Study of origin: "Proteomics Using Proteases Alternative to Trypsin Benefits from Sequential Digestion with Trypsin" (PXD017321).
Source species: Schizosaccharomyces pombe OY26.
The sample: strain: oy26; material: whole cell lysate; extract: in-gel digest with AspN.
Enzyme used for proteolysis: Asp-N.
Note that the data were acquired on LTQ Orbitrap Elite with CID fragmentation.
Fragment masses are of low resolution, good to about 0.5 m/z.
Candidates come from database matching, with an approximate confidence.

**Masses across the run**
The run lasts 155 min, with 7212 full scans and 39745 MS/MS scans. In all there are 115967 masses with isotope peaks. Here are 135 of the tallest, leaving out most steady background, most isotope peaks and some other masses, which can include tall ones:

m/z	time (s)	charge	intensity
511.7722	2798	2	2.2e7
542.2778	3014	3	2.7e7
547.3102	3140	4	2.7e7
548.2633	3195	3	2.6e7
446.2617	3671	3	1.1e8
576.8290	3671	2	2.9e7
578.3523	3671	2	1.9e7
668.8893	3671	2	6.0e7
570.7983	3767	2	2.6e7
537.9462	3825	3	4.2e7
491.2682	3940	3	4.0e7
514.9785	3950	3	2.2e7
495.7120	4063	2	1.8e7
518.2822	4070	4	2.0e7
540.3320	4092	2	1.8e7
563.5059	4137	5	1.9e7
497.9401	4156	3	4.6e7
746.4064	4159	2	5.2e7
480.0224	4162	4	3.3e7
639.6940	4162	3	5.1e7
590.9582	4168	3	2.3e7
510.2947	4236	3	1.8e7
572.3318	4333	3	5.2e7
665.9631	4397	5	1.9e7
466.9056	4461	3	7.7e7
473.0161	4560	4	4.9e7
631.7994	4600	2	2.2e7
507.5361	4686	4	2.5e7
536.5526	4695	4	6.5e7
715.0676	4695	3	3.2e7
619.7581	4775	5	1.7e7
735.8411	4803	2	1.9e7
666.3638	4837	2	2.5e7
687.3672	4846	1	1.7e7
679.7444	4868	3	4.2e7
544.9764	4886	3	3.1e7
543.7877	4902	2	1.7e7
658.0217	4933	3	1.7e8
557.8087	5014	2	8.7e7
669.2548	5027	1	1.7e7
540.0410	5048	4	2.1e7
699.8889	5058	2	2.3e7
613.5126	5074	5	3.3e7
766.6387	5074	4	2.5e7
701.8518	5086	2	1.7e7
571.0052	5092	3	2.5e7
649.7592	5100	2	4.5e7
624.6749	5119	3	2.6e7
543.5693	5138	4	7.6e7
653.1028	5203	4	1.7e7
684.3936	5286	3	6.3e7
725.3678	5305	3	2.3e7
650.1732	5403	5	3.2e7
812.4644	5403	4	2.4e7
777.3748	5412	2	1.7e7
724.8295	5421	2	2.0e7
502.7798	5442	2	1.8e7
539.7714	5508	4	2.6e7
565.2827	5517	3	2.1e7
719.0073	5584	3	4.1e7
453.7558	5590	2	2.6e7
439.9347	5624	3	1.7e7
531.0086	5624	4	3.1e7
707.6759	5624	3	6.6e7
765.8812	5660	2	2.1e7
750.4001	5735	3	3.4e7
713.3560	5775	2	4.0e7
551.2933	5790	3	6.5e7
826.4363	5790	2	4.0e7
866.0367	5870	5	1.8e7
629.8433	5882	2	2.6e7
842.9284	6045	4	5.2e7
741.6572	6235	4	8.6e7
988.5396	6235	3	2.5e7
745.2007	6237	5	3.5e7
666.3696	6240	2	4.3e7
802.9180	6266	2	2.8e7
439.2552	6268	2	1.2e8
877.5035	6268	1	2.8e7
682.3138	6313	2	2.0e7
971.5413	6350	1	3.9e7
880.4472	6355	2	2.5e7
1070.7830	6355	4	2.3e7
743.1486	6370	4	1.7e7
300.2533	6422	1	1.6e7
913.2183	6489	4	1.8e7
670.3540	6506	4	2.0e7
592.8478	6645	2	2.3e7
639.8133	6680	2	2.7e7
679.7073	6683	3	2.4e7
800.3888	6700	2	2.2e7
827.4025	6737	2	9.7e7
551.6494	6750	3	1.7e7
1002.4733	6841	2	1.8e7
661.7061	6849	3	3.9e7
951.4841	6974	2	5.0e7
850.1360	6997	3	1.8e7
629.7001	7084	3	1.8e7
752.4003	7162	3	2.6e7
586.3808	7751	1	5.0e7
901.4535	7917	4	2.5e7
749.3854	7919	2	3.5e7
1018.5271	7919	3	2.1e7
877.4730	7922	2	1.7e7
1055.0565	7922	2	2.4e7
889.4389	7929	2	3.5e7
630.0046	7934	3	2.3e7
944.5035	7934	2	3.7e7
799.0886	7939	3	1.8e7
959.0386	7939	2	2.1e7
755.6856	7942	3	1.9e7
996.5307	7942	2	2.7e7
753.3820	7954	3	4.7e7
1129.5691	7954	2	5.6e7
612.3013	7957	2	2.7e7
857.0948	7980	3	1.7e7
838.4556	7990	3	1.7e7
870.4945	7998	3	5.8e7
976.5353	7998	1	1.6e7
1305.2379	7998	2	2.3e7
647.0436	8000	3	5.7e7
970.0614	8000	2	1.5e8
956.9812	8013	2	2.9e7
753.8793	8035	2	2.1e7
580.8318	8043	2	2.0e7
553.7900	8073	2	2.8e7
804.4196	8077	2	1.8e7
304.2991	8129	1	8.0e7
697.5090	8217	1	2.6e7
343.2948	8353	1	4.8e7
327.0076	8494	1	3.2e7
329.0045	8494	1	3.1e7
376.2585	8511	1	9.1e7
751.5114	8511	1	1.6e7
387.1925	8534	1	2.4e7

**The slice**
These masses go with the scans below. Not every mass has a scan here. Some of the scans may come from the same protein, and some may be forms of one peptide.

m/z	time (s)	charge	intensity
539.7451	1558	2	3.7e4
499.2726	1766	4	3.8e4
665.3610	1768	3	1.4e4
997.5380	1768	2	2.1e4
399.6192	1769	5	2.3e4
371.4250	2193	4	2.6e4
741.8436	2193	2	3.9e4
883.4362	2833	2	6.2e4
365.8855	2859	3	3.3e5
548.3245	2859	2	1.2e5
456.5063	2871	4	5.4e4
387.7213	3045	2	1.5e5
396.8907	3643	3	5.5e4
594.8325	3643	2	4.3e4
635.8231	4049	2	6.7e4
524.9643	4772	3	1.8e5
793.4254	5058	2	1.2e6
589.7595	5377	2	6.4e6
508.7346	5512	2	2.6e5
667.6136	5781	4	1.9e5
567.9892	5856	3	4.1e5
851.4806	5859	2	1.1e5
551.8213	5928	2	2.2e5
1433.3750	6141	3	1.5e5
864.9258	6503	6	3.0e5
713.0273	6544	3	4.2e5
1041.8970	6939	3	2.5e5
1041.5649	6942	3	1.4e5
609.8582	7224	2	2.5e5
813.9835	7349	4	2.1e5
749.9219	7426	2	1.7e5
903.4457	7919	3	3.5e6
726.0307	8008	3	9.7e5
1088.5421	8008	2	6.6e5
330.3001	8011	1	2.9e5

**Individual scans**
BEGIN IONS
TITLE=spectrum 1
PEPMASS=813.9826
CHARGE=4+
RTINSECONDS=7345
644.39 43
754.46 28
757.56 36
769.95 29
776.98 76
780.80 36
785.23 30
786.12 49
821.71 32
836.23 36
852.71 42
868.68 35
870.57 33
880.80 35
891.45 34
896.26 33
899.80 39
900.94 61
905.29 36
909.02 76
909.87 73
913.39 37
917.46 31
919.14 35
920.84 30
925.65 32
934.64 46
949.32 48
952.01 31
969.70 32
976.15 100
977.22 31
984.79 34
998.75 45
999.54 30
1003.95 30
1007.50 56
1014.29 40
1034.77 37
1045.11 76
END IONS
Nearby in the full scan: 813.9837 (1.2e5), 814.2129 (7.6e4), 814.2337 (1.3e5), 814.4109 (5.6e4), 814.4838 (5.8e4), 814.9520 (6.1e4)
Best match: DLVAQARTGSGKTAAYLIPILELLLKQKQI isolated at M+1, 0.90
Source protein: ATP-dependent RNA helicase dbp9 (dbp9, O60080)
Labelled peaks:
644.39,y(5)
757.56,y(6)
870.57,y(7)
913.39,y(15)++
1034.77,y(18)++
754.46,b(7)
909.02,b(18)++
1014.29,b(20)++

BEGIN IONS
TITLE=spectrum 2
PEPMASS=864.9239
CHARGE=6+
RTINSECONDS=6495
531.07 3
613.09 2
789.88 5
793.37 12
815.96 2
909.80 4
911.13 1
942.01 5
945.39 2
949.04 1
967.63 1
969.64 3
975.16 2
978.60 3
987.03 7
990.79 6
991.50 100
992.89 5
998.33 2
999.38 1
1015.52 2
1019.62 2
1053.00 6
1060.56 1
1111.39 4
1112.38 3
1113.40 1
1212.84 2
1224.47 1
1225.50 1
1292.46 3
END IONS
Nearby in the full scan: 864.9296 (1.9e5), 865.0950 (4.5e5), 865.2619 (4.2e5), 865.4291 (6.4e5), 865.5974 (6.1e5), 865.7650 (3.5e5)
Best match: unassigned

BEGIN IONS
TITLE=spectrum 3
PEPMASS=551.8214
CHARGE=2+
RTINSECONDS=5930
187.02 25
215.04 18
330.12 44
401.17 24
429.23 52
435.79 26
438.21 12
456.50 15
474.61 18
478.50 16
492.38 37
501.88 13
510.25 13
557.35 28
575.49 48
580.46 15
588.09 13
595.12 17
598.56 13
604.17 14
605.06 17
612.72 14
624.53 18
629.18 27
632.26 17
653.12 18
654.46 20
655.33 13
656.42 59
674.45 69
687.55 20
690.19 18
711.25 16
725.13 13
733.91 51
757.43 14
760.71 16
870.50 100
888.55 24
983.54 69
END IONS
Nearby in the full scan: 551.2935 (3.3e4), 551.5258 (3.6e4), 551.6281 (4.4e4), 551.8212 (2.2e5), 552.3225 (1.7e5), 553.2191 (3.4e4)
Best match: DVDVVTKILT, 0.99
Source protein: SDO1-like protein C21C3.19 (SPBC21C3.19, Q9P7K6)
Labelled peaks:
575.49,y(5)
674.45,y(6)
888.55,y(8)
215.04,b(2)
330.12,b(3)
429.23,b(4)
629.18,b(6)
757.43,b(7)
870.50,b(8)
983.54,b(9)
492.38,b(9)++
557.35,y(5)-H2O
510.25,b(5)-H2O
187.02,a(2)
401.17,a(4)
435.79,b(8)++ or y(8)-H2O++

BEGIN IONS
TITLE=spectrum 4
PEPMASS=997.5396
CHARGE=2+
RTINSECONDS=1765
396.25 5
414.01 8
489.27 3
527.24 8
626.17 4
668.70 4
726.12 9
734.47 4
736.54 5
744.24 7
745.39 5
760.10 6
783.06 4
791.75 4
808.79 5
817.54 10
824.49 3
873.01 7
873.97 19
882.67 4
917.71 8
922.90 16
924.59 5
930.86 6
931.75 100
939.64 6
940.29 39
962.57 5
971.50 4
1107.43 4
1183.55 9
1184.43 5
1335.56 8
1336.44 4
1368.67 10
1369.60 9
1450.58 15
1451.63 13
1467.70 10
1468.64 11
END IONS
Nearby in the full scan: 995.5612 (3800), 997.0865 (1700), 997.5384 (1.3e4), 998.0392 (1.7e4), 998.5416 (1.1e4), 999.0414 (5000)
Best match: DGKIIPHREHGKHKEVN, 0.99
Source protein: SDO1-like protein C21C3.19 (SPBC21C3.19, Q9P7K6)
Labelled peaks:
489.27,y(4)
626.17,y(5)
1467.70,y(12)
734.47,y(12)++
940.29,y(16)++
414.01,b(4)
527.24,b(5)
1183.55,b(10)
1368.67,b(12)
817.54,b(14)++
931.75,b(16)++
1450.58,y(12)-NH3
396.25,b(4)-H2O
744.24,b(7)-NH3
922.90,b(16)-NH3++ or b(16)-H2O++
1184.43,b(10) M+1
1369.60,b(12) M+1
1451.63,y(12)-NH3 M+1
1468.64,y(12) M+1

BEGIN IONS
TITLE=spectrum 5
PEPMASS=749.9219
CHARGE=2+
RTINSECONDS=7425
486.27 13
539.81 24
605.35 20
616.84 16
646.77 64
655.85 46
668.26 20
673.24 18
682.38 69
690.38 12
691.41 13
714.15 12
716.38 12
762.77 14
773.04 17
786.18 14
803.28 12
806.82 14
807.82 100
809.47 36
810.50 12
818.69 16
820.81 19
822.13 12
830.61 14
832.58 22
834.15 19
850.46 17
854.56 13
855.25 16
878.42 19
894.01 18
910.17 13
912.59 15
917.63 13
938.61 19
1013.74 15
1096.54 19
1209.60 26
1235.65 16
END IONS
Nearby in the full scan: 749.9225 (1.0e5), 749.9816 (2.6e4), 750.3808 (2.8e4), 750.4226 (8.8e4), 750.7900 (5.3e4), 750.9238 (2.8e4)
Best match: DELKPLIESALTAV, 0.99
Source protein: Large ribosomal subunit protein uL1m (mrpl1, Q9P6M9)
Labelled peaks:
690.38,y(7)
803.28,y(8)
1013.74,y(10)
486.27,b(4)
809.47,b(7)
938.61,b(8)
1096.54,b(10)
1209.60,b(11)
655.85,b(12)++
668.26,a(6)
810.50,b(7) M+1

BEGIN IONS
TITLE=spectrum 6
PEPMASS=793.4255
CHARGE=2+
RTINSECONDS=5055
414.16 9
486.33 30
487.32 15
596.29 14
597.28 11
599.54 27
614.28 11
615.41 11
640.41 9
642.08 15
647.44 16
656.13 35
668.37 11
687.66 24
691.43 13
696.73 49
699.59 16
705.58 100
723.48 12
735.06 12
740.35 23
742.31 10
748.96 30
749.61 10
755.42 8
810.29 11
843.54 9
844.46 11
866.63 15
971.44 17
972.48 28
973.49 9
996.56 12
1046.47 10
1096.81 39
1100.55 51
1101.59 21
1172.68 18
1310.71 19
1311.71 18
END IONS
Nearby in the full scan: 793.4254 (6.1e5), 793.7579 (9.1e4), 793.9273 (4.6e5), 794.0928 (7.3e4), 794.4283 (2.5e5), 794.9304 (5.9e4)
Best match: DANLSLKTQEPIVSA, 0.99
Source protein: Cytochrome b-c1 complex subunit 6 (qcr6, O42932)
Labelled peaks:
486.33,y(5)
844.46,y(8)
972.48,y(9)
1172.68,y(11)
414.16,b(4)
614.28,b(6)
742.31,b(7)
843.54,b(8)
971.44,b(9)
1100.55,b(10)
599.54,b(11)++
1310.71,b(12)
656.13,b(12)++
705.58,b(13)++
748.96,b(14)++
596.29,b(6)-H2O
973.49,y(9) M+1
1101.59,b(10) M+1
1311.71,b(12) M+1

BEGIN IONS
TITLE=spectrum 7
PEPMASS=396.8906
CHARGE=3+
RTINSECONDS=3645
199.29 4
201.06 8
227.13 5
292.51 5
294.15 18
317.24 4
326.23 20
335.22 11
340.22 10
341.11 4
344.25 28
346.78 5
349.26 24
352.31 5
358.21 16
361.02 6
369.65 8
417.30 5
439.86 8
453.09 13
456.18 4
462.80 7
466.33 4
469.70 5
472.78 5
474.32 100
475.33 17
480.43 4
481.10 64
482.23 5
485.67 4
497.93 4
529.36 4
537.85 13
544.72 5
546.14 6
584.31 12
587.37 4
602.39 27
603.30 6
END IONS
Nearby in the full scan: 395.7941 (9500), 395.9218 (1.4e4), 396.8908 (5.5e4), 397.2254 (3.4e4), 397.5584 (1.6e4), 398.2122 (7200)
Best match: DLKGSTLGREL, 0.99
Source protein: Phosphatidylinositol 4-phosphate 5-kinase its3 (its3, O13853)
Labelled peaks:
417.30,y(3)
474.32,y(4)
587.37,y(5)
294.15,y(5)++
481.10,y(9)++
602.39,b(6)
358.21,b(7)++
340.22,b(3)-NH3
584.31,b(6)-H2O
349.26,b(7)-H2O++
201.06,a(2)
475.33,y(4) M+1
603.30,b(6) M+1

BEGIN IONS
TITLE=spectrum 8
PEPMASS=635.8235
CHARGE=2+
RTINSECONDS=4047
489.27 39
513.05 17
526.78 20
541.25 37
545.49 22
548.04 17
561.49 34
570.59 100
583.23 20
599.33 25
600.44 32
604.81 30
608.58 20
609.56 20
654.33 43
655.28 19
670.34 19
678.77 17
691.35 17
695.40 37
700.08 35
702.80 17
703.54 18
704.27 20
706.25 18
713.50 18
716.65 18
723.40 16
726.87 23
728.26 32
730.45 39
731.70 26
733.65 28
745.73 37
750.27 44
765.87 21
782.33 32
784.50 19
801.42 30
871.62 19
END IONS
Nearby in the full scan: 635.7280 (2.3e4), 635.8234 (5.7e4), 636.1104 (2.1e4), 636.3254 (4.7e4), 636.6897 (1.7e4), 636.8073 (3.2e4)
Best match: DPEQALQRNSL, 0.99
Source protein: Uncharacterized membrane protein C3B8.06 (SPBC3B8.06, O59714)
Labelled peaks:
489.27,y(4)
730.45,y(6)
801.42,y(7)
541.25,b(5)
654.33,b(6)
782.33,b(7)
599.33,y(5)-H2O
655.28,b(6) M+1

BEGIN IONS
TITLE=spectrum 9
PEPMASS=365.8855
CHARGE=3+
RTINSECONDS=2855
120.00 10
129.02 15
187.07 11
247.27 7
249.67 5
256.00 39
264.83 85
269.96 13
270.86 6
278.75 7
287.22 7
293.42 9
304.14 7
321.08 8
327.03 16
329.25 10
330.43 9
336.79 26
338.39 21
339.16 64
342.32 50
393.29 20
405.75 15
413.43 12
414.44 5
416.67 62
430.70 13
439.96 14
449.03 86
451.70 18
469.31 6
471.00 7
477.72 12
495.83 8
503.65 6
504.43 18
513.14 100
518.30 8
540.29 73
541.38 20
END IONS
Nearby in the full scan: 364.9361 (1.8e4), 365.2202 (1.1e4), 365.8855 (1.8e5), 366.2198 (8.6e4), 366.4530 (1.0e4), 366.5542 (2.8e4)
Best match: AKRSIFRFA, 0.99
Source protein: Secretory component protein psh3 (psh3, Q9Y876)
Labelled peaks:
393.29,y(3)
540.29,y(4)
449.03,y(7)++
513.14,y(8)++
342.32,y(8)+++
278.75,b(5)++
430.70,b(7)++
120.00,Imm-F
541.38,y(4) M+1

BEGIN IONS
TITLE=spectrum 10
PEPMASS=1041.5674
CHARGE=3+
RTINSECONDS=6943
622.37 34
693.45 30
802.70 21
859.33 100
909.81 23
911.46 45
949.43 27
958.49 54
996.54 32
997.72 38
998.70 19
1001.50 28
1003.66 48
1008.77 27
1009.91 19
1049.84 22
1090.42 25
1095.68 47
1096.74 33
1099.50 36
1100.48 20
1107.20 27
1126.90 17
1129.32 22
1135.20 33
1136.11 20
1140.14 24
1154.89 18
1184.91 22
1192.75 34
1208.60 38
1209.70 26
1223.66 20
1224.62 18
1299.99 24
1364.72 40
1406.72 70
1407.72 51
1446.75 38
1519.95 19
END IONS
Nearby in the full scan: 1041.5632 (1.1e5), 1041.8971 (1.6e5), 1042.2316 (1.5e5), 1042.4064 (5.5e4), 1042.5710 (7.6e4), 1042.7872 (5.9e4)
Best match: DSRLPDGGIIAKPVALLPTPSVANSQEYTL, 0.90
Source protein: Chromatin structure-remodeling complex subunit rsc58 (rsc58, Q10412)
Labelled peaks:
1208.60,y(11)
1406.72,y(13)
1519.95,y(14)
1003.66,y(29)+++
911.46,b(9)
1095.68,b(11)
1223.66,b(12)
802.70,b(16)++
859.33,b(17)++
958.49,b(19)++
1099.50,b(22)++
1135.20,b(23)++
1299.99,b(26)++
1364.72,b(27)++
949.43,b(19)-H2O++ or b(19)-NH3++
1096.74,b(11) M+1
1209.70,y(11) M+1
1224.62,b(12) M+1
1407.72,y(13) M+1

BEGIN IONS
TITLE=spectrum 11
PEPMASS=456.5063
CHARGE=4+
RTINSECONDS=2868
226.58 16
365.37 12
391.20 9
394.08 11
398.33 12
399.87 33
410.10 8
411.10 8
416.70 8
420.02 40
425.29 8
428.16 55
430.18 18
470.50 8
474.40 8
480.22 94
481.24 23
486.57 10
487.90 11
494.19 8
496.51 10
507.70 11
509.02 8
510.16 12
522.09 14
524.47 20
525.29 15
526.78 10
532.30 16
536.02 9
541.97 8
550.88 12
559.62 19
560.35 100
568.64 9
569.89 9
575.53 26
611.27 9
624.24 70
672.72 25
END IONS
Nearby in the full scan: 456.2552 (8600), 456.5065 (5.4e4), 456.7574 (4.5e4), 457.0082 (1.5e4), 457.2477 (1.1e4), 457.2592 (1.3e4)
Best match: DRAHPKLRPLDRTTF, 0.99
Source protein: Replication factor C subunit 1 (rfc1, O60182)
Labelled peaks:
524.47,y(4)
425.29,y(7)++
624.24,y(10)++
672.72,y(11)++
480.22,b(4)
487.90,b(8)++
481.24,b(4) M+1

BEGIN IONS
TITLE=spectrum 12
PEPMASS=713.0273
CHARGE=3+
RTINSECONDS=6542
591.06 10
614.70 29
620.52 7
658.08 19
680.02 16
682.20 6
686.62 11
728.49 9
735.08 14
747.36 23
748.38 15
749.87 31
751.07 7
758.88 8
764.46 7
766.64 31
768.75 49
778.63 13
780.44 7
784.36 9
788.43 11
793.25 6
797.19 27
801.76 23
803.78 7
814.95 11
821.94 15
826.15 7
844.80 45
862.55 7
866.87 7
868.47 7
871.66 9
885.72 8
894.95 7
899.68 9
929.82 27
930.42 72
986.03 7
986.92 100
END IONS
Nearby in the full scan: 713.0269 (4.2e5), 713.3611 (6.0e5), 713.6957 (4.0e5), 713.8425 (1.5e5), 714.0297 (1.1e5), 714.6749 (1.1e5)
Best match: DSKEFGIVYGYMPAKTAIF, 0.40
Source protein: Eukaryotic translation initiation factor 2A (SPBC4B4.04, O74965), if the peptide is right
Labelled peaks:
747.36,y(7)
930.42,b(17)++
986.92,b(18)++
748.38,y(7) M+1

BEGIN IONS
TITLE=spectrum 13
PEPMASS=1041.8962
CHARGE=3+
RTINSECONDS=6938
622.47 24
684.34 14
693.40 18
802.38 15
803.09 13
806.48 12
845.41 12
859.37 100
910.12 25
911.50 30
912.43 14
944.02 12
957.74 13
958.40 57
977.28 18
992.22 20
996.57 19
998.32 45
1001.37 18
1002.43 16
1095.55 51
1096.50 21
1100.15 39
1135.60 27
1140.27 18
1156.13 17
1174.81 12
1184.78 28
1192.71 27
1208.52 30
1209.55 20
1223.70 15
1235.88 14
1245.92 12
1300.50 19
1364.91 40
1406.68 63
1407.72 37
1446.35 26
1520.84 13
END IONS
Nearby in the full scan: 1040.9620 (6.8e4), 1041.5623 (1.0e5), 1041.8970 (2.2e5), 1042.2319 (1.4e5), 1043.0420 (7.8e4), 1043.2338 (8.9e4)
Relative to scan 10, the neutral mass is about 0.99 Da heavier. Shared peaks include that scan's b(9), b(11), b(12), b(16)++, b(17)++, b(19)++, b(23)++ and b(27)++.
Best match: DSRLPDGGIIAKPVALLPTPSVAN[Deamidated]SQEYTL, 0.70; or DSRLPDGGIIAKPVALLPTPSVANSQEYTL isolated at M+1, 0.15
The extra dalton could be deamidation or an isotope peak.
Source protein: Chromatin structure-remodeling complex subunit rsc58 (rsc58, Q10412)
Labelled peaks (top candidate):
1520.84,y(14)
684.34,b(6)
911.50,b(9)
1095.55,b(11)
1223.70,b(12)
802.38,b(16)++
859.37,b(17)++
958.40,b(19)++
1135.60,b(23)++
1300.50,b(26)++
1364.91,b(27)++
1446.35,b(28)++
996.57,a(10)
912.43,b(9) M+1
1096.50,b(11) M+1

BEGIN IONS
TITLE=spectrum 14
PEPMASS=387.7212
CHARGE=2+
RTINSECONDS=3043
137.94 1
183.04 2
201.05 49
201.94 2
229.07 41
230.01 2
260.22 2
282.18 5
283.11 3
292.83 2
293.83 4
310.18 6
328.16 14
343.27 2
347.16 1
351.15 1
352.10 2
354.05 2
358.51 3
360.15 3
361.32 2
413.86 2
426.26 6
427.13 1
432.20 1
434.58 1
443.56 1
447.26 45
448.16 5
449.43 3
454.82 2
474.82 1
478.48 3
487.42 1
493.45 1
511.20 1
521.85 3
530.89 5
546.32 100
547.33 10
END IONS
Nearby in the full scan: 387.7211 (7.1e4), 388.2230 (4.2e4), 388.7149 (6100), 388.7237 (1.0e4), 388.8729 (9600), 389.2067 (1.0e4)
Best match: DLVSNVK, 0.70
Source protein: UPF0744 protein C106.03 (SPBC106.03, Q9URV8), if the peptide is right
Labelled peaks:
360.15,y(3)
447.26,y(4)
546.32,y(5)
229.07,b(2)
328.16,b(3)
310.18,b(3)-H2O
201.05,a(2)
448.16,y(4) M+1
547.33,y(5) M+1

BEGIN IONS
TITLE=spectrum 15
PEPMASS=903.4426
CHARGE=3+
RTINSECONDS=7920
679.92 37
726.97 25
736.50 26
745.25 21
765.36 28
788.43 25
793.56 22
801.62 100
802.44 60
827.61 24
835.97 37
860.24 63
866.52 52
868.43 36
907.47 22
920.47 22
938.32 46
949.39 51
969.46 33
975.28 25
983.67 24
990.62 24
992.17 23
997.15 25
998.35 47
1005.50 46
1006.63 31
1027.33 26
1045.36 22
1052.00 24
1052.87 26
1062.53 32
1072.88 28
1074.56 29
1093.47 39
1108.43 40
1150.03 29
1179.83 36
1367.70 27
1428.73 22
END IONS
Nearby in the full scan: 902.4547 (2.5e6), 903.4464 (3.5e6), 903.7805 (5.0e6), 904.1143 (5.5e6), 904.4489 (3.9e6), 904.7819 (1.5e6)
Best match: unidentified

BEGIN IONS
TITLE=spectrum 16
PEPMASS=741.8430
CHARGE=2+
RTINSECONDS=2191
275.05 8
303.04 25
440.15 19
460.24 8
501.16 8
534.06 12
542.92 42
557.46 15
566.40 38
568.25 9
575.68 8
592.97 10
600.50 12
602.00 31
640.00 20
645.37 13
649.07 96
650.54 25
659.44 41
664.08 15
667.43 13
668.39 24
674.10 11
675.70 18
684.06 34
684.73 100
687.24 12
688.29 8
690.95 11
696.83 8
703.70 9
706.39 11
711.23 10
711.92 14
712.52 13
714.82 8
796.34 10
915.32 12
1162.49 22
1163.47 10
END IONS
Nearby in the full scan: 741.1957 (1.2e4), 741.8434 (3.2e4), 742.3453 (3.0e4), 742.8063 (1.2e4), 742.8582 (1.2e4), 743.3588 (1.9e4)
Best match: DAPDC[Carbamidomethyl]KEVKHHF, 0.99
Source protein: Cytochrome b-c1 complex subunit 6 (qcr6, O42932)
Labelled peaks:
303.04,y(2)
440.15,y(3)
568.25,y(4)
667.43,y(5)
796.34,y(6)
542.92,y(8)++
600.50,y(9)++
649.07,y(10)++
684.73,y(11)++
687.24,b(6)
915.32,b(8)
659.44,b(11)++
1162.49,b(10)-H2O

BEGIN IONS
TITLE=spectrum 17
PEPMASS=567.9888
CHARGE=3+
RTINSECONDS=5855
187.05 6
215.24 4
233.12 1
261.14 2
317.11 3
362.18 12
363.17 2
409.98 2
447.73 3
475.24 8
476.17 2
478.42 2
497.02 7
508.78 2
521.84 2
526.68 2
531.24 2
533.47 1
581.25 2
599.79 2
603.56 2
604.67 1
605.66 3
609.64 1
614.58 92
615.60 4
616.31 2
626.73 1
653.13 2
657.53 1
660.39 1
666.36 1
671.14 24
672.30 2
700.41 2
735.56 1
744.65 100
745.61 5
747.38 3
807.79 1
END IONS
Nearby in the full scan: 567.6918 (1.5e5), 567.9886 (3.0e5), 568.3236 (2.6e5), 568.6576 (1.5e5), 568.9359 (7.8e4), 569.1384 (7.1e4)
Best match: DVFLPNRISELKLSA, 0.99
Source protein: Diacylglycerol O-acyltransferase 1 (dga1, O74850)
Labelled peaks:
747.38,y(7)
614.58,y(11)++
409.98,y(11)+++
671.14,y(12)++
447.73,y(12)+++
744.65,y(13)++
215.24,b(2)
362.18,b(3)
475.24,b(4)
521.84,b(9)++
187.05,a(2)
363.17,b(3) M+1
476.17,b(4) M+1

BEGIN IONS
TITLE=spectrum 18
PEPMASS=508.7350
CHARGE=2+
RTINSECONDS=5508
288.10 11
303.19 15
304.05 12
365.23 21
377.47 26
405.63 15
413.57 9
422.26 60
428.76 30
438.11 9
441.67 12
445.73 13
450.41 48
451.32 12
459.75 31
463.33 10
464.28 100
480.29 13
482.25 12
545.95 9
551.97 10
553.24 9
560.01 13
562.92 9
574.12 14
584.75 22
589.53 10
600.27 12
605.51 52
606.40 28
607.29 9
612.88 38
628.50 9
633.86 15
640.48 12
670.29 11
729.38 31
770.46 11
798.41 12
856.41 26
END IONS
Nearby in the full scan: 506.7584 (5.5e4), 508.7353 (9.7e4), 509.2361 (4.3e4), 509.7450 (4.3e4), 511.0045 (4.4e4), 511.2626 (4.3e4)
Best match: [Acetyl]-MNPERWAA, 0.99
Source protein: UPF0744 protein C106.03 (SPBC106.03, Q9URV8)
Labelled peaks:
729.38,y(6)
365.23,y(6)++
422.26,y(7)++
288.10,b(2)
670.29,b(5)
856.41,b(6)
428.76,b(6)++
464.28,b(7)++

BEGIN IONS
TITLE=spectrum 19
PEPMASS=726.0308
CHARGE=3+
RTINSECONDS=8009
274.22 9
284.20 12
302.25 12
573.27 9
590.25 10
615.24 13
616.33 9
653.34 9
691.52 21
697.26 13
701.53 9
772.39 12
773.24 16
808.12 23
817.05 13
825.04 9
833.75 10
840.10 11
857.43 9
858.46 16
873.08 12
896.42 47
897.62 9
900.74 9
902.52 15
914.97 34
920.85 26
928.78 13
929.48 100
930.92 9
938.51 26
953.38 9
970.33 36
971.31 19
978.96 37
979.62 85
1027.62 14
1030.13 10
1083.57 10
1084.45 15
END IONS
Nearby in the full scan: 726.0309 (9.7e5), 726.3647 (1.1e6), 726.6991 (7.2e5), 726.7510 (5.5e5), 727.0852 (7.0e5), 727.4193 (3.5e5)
Best match: DWNQAIELLSSSLEKLENS, 0.99
Source protein: Signal recognition particle subunit srp72 (srp72, O59787)
Labelled peaks:
590.25,y(5)
817.05,y(15)++
302.25,b(2)
615.24,b(5)
857.43,b(7)
970.33,b(8)
1083.57,b(9)
914.97,b(16)++
978.96,b(17)++
573.27,y(5)-NH3
902.52,y(8)-NH3
808.12,y(15)-H2O++
953.38,b(8)-NH3
274.22,a(2)
971.31,b(8) M+1

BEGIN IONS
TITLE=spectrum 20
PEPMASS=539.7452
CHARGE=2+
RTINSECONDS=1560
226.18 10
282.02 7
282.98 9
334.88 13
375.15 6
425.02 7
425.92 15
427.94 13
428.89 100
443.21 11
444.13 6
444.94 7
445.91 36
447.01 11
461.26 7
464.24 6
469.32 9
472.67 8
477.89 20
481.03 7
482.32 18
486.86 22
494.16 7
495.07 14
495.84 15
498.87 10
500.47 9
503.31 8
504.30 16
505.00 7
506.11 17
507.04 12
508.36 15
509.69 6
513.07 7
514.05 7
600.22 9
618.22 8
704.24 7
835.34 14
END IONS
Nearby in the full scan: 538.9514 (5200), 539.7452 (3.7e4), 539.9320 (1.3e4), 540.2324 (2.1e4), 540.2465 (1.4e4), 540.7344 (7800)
Best match: DKMKDQENA, 0.99
Source protein: ATP-dependent RNA helicase dbp9 (dbp9, O60080)
Labelled peaks:
461.26,y(4)
704.24,y(6)
835.34,y(7)
482.32,y(8)++
375.15,b(3)
503.31,b(4)
618.22,b(5)
443.21,y(4)-H2O
226.18,b(2)-H2O
600.22,b(5)-H2O

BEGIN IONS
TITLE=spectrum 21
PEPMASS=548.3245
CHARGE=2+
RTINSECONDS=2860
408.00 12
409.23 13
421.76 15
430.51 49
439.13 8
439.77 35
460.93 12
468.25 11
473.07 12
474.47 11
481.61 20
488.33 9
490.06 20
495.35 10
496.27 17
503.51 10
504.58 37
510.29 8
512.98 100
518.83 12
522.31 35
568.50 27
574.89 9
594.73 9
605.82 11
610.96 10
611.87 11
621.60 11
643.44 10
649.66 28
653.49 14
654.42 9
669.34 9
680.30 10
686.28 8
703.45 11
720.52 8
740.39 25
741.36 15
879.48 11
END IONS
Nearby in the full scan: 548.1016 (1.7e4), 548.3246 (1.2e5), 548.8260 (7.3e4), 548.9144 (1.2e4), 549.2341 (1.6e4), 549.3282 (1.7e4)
Best match: AKRSIFRFA, 0.99
Source protein: Secretory component protein psh3 (psh3, Q9Y876)
Labelled peaks:
653.49,y(5)
740.39,y(6)
512.98,y(8)++
703.45,b(6)
430.51,b(7)++
686.28,b(6)-NH3
741.36,y(6) M+1

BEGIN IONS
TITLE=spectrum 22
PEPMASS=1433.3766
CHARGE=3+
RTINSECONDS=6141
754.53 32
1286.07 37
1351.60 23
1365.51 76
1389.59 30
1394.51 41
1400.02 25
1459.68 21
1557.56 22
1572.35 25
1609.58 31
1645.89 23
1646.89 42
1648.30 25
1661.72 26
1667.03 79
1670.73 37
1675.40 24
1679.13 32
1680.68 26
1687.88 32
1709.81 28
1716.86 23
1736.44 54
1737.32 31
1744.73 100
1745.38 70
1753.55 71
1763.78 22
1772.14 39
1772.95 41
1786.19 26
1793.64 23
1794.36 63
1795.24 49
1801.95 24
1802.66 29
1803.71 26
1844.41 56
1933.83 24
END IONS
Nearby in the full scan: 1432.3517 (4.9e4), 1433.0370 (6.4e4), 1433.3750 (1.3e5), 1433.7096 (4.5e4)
Best match: no reliable match

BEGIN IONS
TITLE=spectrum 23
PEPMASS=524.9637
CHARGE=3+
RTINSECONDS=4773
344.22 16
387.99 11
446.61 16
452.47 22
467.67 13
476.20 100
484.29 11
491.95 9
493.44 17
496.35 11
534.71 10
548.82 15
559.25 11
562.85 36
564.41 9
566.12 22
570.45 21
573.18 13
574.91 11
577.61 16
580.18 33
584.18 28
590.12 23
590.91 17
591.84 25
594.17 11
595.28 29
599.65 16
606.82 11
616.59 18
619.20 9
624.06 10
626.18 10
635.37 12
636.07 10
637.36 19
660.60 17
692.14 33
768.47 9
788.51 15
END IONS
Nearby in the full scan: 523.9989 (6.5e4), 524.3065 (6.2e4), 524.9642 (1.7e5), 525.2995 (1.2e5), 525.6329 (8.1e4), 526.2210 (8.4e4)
Best match: [Acetyl]-MLRSRVPANIRAF, 0.35; or LRIINEPTAAAIAYG, 0.10
The evidence is split between these peptides.
Source protein: ER-derived vesicles protein 41 (erv41, O94283), if the peptide is right
Labelled peaks (top candidate):
788.51,y(7)
566.12,y(10)++

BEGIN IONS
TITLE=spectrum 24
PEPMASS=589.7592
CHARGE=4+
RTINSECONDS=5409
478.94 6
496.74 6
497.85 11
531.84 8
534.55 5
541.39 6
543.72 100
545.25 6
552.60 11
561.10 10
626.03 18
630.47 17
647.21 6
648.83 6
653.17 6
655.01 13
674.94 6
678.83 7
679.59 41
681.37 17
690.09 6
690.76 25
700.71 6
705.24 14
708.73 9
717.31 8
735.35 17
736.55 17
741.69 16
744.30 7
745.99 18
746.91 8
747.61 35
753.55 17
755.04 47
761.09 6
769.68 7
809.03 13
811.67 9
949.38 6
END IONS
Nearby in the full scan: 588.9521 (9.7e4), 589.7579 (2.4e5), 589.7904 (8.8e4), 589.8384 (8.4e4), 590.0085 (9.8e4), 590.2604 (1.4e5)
Best match: DKSEDC[Carbamidomethyl]IEEFFHLYHC[Carbamidomethyl]AR, 0.99
Source protein: Cytochrome b-c1 complex subunit 6 (qcr6, O42932)
Labelled peaks:
552.60,y(8)++
626.03,y(9)++
690.76,y(10)++
755.04,y(11)++
811.67,y(12)++
705.24,y(16)+++
747.61,y(17)+++
735.35,b(6)
700.71,b(11)++
681.37,y(10)-H2O++
745.99,y(11)-H2O++
717.31,b(6)-H2O

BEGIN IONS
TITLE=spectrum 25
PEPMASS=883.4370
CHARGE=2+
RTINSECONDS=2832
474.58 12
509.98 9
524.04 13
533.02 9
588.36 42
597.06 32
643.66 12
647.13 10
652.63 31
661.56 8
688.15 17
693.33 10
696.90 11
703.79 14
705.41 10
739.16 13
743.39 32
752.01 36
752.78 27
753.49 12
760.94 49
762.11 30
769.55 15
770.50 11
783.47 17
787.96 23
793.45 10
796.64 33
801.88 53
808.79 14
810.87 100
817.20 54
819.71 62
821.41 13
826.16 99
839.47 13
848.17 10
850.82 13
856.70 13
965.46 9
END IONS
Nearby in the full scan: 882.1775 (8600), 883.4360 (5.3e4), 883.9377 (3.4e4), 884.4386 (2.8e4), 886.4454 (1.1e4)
Best match: no peptide assigned

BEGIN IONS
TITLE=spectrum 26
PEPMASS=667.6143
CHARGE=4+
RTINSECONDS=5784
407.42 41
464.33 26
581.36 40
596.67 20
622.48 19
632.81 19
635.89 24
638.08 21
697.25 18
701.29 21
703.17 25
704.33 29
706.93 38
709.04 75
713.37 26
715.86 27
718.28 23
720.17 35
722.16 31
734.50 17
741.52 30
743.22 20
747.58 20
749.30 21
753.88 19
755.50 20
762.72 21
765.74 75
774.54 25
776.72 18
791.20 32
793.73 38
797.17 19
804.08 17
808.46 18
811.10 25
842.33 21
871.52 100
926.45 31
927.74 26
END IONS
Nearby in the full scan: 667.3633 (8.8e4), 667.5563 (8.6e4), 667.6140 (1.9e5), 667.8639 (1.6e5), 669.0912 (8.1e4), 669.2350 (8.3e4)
Best match: DLRQHYIPILYESLPVKLSTGHS isolated at M+1, 0.90
Source protein: Replication factor C subunit 1 (rfc1, O60182)
Labelled peaks:
765.74,y(14)++
927.74,y(17)++
407.42,b(6)++
926.45,b(7)
706.93,b(11)++
581.36,y(16)+++ or b(14)+++

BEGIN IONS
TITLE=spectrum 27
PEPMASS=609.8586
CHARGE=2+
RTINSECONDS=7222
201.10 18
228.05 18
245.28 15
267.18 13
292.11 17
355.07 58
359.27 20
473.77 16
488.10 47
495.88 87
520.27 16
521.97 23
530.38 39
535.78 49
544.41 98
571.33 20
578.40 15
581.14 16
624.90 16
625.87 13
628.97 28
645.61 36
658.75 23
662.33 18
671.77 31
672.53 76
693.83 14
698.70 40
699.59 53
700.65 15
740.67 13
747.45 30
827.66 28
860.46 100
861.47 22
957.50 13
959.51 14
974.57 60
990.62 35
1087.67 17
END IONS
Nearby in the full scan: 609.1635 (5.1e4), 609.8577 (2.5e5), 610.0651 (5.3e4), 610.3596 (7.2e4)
Best match: DIYQKVLNLI, 0.99
Source protein: Signal recognition particle subunit srp72 (srp72, O59787)
Labelled peaks:
245.28,y(2)
359.27,y(3)
571.33,y(5)
699.59,y(6)
827.66,y(7)
990.62,y(8)
495.88,y(8)++
520.27,b(4)
747.45,b(6)
860.46,b(7)
974.57,b(8)
1087.67,b(9)
544.41,b(9)++
957.50,b(8)-NH3
201.10,a(2)
700.65,y(6) M+1
861.47,b(7) M+1

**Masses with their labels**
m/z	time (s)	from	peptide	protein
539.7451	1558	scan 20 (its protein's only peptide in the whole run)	DKMKDQENA	dbp9 (rests on one peptide)
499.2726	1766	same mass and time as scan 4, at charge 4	DGKIIPHREHGKHKEVN	SPBC21C3.19
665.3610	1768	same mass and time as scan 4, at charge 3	DGKIIPHREHGKHKEVN	SPBC21C3.19
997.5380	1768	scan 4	DGKIIPHREHGKHKEVN	SPBC21C3.19
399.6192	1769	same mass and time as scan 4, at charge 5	DGKIIPHREHGKHKEVN	SPBC21C3.19
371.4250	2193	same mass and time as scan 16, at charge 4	DAPDC[Carbamidomethyl]KEVKHHF	qcr6
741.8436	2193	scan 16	DAPDC[Carbamidomethyl]KEVKHHF	qcr6
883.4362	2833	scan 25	unlabelled	-
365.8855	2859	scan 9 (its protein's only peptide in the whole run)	AKRSIFRFA	psh3 (rests on one peptide)
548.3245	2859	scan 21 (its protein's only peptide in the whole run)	AKRSIFRFA	psh3 (rests on one peptide)
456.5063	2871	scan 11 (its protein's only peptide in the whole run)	DRAHPKLRPLDRTTF	rfc1 (rests on one peptide)
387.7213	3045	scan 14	DLVSNVK (uncertain)	SPBC106.03, if the peptide is right
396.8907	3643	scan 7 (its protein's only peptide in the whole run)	DLKGSTLGREL	its3 (rests on one peptide)
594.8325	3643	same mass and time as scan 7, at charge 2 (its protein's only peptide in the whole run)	DLKGSTLGREL	its3 (rests on one peptide)
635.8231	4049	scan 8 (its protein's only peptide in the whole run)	DPEQALQRNSL	SPBC3B8.06 (rests on one peptide)
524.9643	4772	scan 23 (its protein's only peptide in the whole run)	[Acetyl]-MLRSRVPANIRAF (only a guess)	erv41, if the peptide is right (rests on one peptide)
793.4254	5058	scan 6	DANLSLKTQEPIVSA	qcr6
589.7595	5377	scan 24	DKSEDC[Carbamidomethyl]IEEFFHLYHC[Carbamidomethyl]AR	qcr6
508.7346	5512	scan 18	[Acetyl]-MNPERWAA	SPBC106.03
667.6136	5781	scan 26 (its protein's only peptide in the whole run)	DLRQHYIPILYESLPVKLSTGHS isolated at M+1	rfc1 (rests on one peptide)
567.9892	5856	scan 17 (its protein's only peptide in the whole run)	DVFLPNRISELKLSA	dga1 (rests on one peptide)
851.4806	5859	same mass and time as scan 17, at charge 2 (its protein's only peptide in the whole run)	DVFLPNRISELKLSA	dga1 (rests on one peptide)
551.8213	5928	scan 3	DVDVVTKILT	SPBC21C3.19
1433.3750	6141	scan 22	unlabelled	-
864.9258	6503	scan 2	unlabelled	-
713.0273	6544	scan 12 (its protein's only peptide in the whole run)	DSKEFGIVYGYMPAKTAIF (only a guess)	SPBC4B4.04, if the peptide is right (rests on one peptide)
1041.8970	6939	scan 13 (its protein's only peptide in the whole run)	DSRLPDGGIIAKPVALLPTPSVAN[Deamidated]SQEYTL (uncertain)	rsc58 (rests on one peptide)
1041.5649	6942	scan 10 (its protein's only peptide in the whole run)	DSRLPDGGIIAKPVALLPTPSVANSQEYTL	rsc58 (rests on one peptide)
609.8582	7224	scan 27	DIYQKVLNLI	srp72
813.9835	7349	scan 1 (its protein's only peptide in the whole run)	DLVAQARTGSGKTAAYLIPILELLLKQKQI isolated at M+1	dbp9 (rests on one peptide)
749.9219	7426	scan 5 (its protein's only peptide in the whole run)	DELKPLIESALTAV	mrpl1 (rests on one peptide)
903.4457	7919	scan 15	unlabelled	-
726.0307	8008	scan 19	DWNQAIELLSSSLEKLENS	srp72
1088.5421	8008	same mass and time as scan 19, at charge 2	DWNQAIELLSSSLEKLENS	srp72
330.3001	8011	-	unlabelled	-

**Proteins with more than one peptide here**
- Scans 1 and 20: 2 peptides of ATP-dependent RNA helicase dbp9 (dbp9, O60080). These scans cover residues 53-82 and 349-357 of its 595 residues.
- Scans 3 and 4: 2 peptides of SDO1-like protein C21C3.19 (SPBC21C3.19, Q9P7K6). These scans cover residues 80-106 of its 106 residues.
- Scans 6, 16 and 24: 3 peptides of Cytochrome b-c1 complex subunit 6 (qcr6, O42932). These scans cover residues 60-74, 159-170 and 185-202 of its 214 residues.
- Scans 11 and 26: 2 peptides of Replication factor C subunit 1 (rfc1, O60182). These scans cover residues 520-534 and 767-789 of its 934 residues.
- Scans 19 and 27: 2 peptides of Signal recognition particle subunit srp72 (srp72, O59787). These scans cover residues 26-35 and 155-173 of its 561 residues.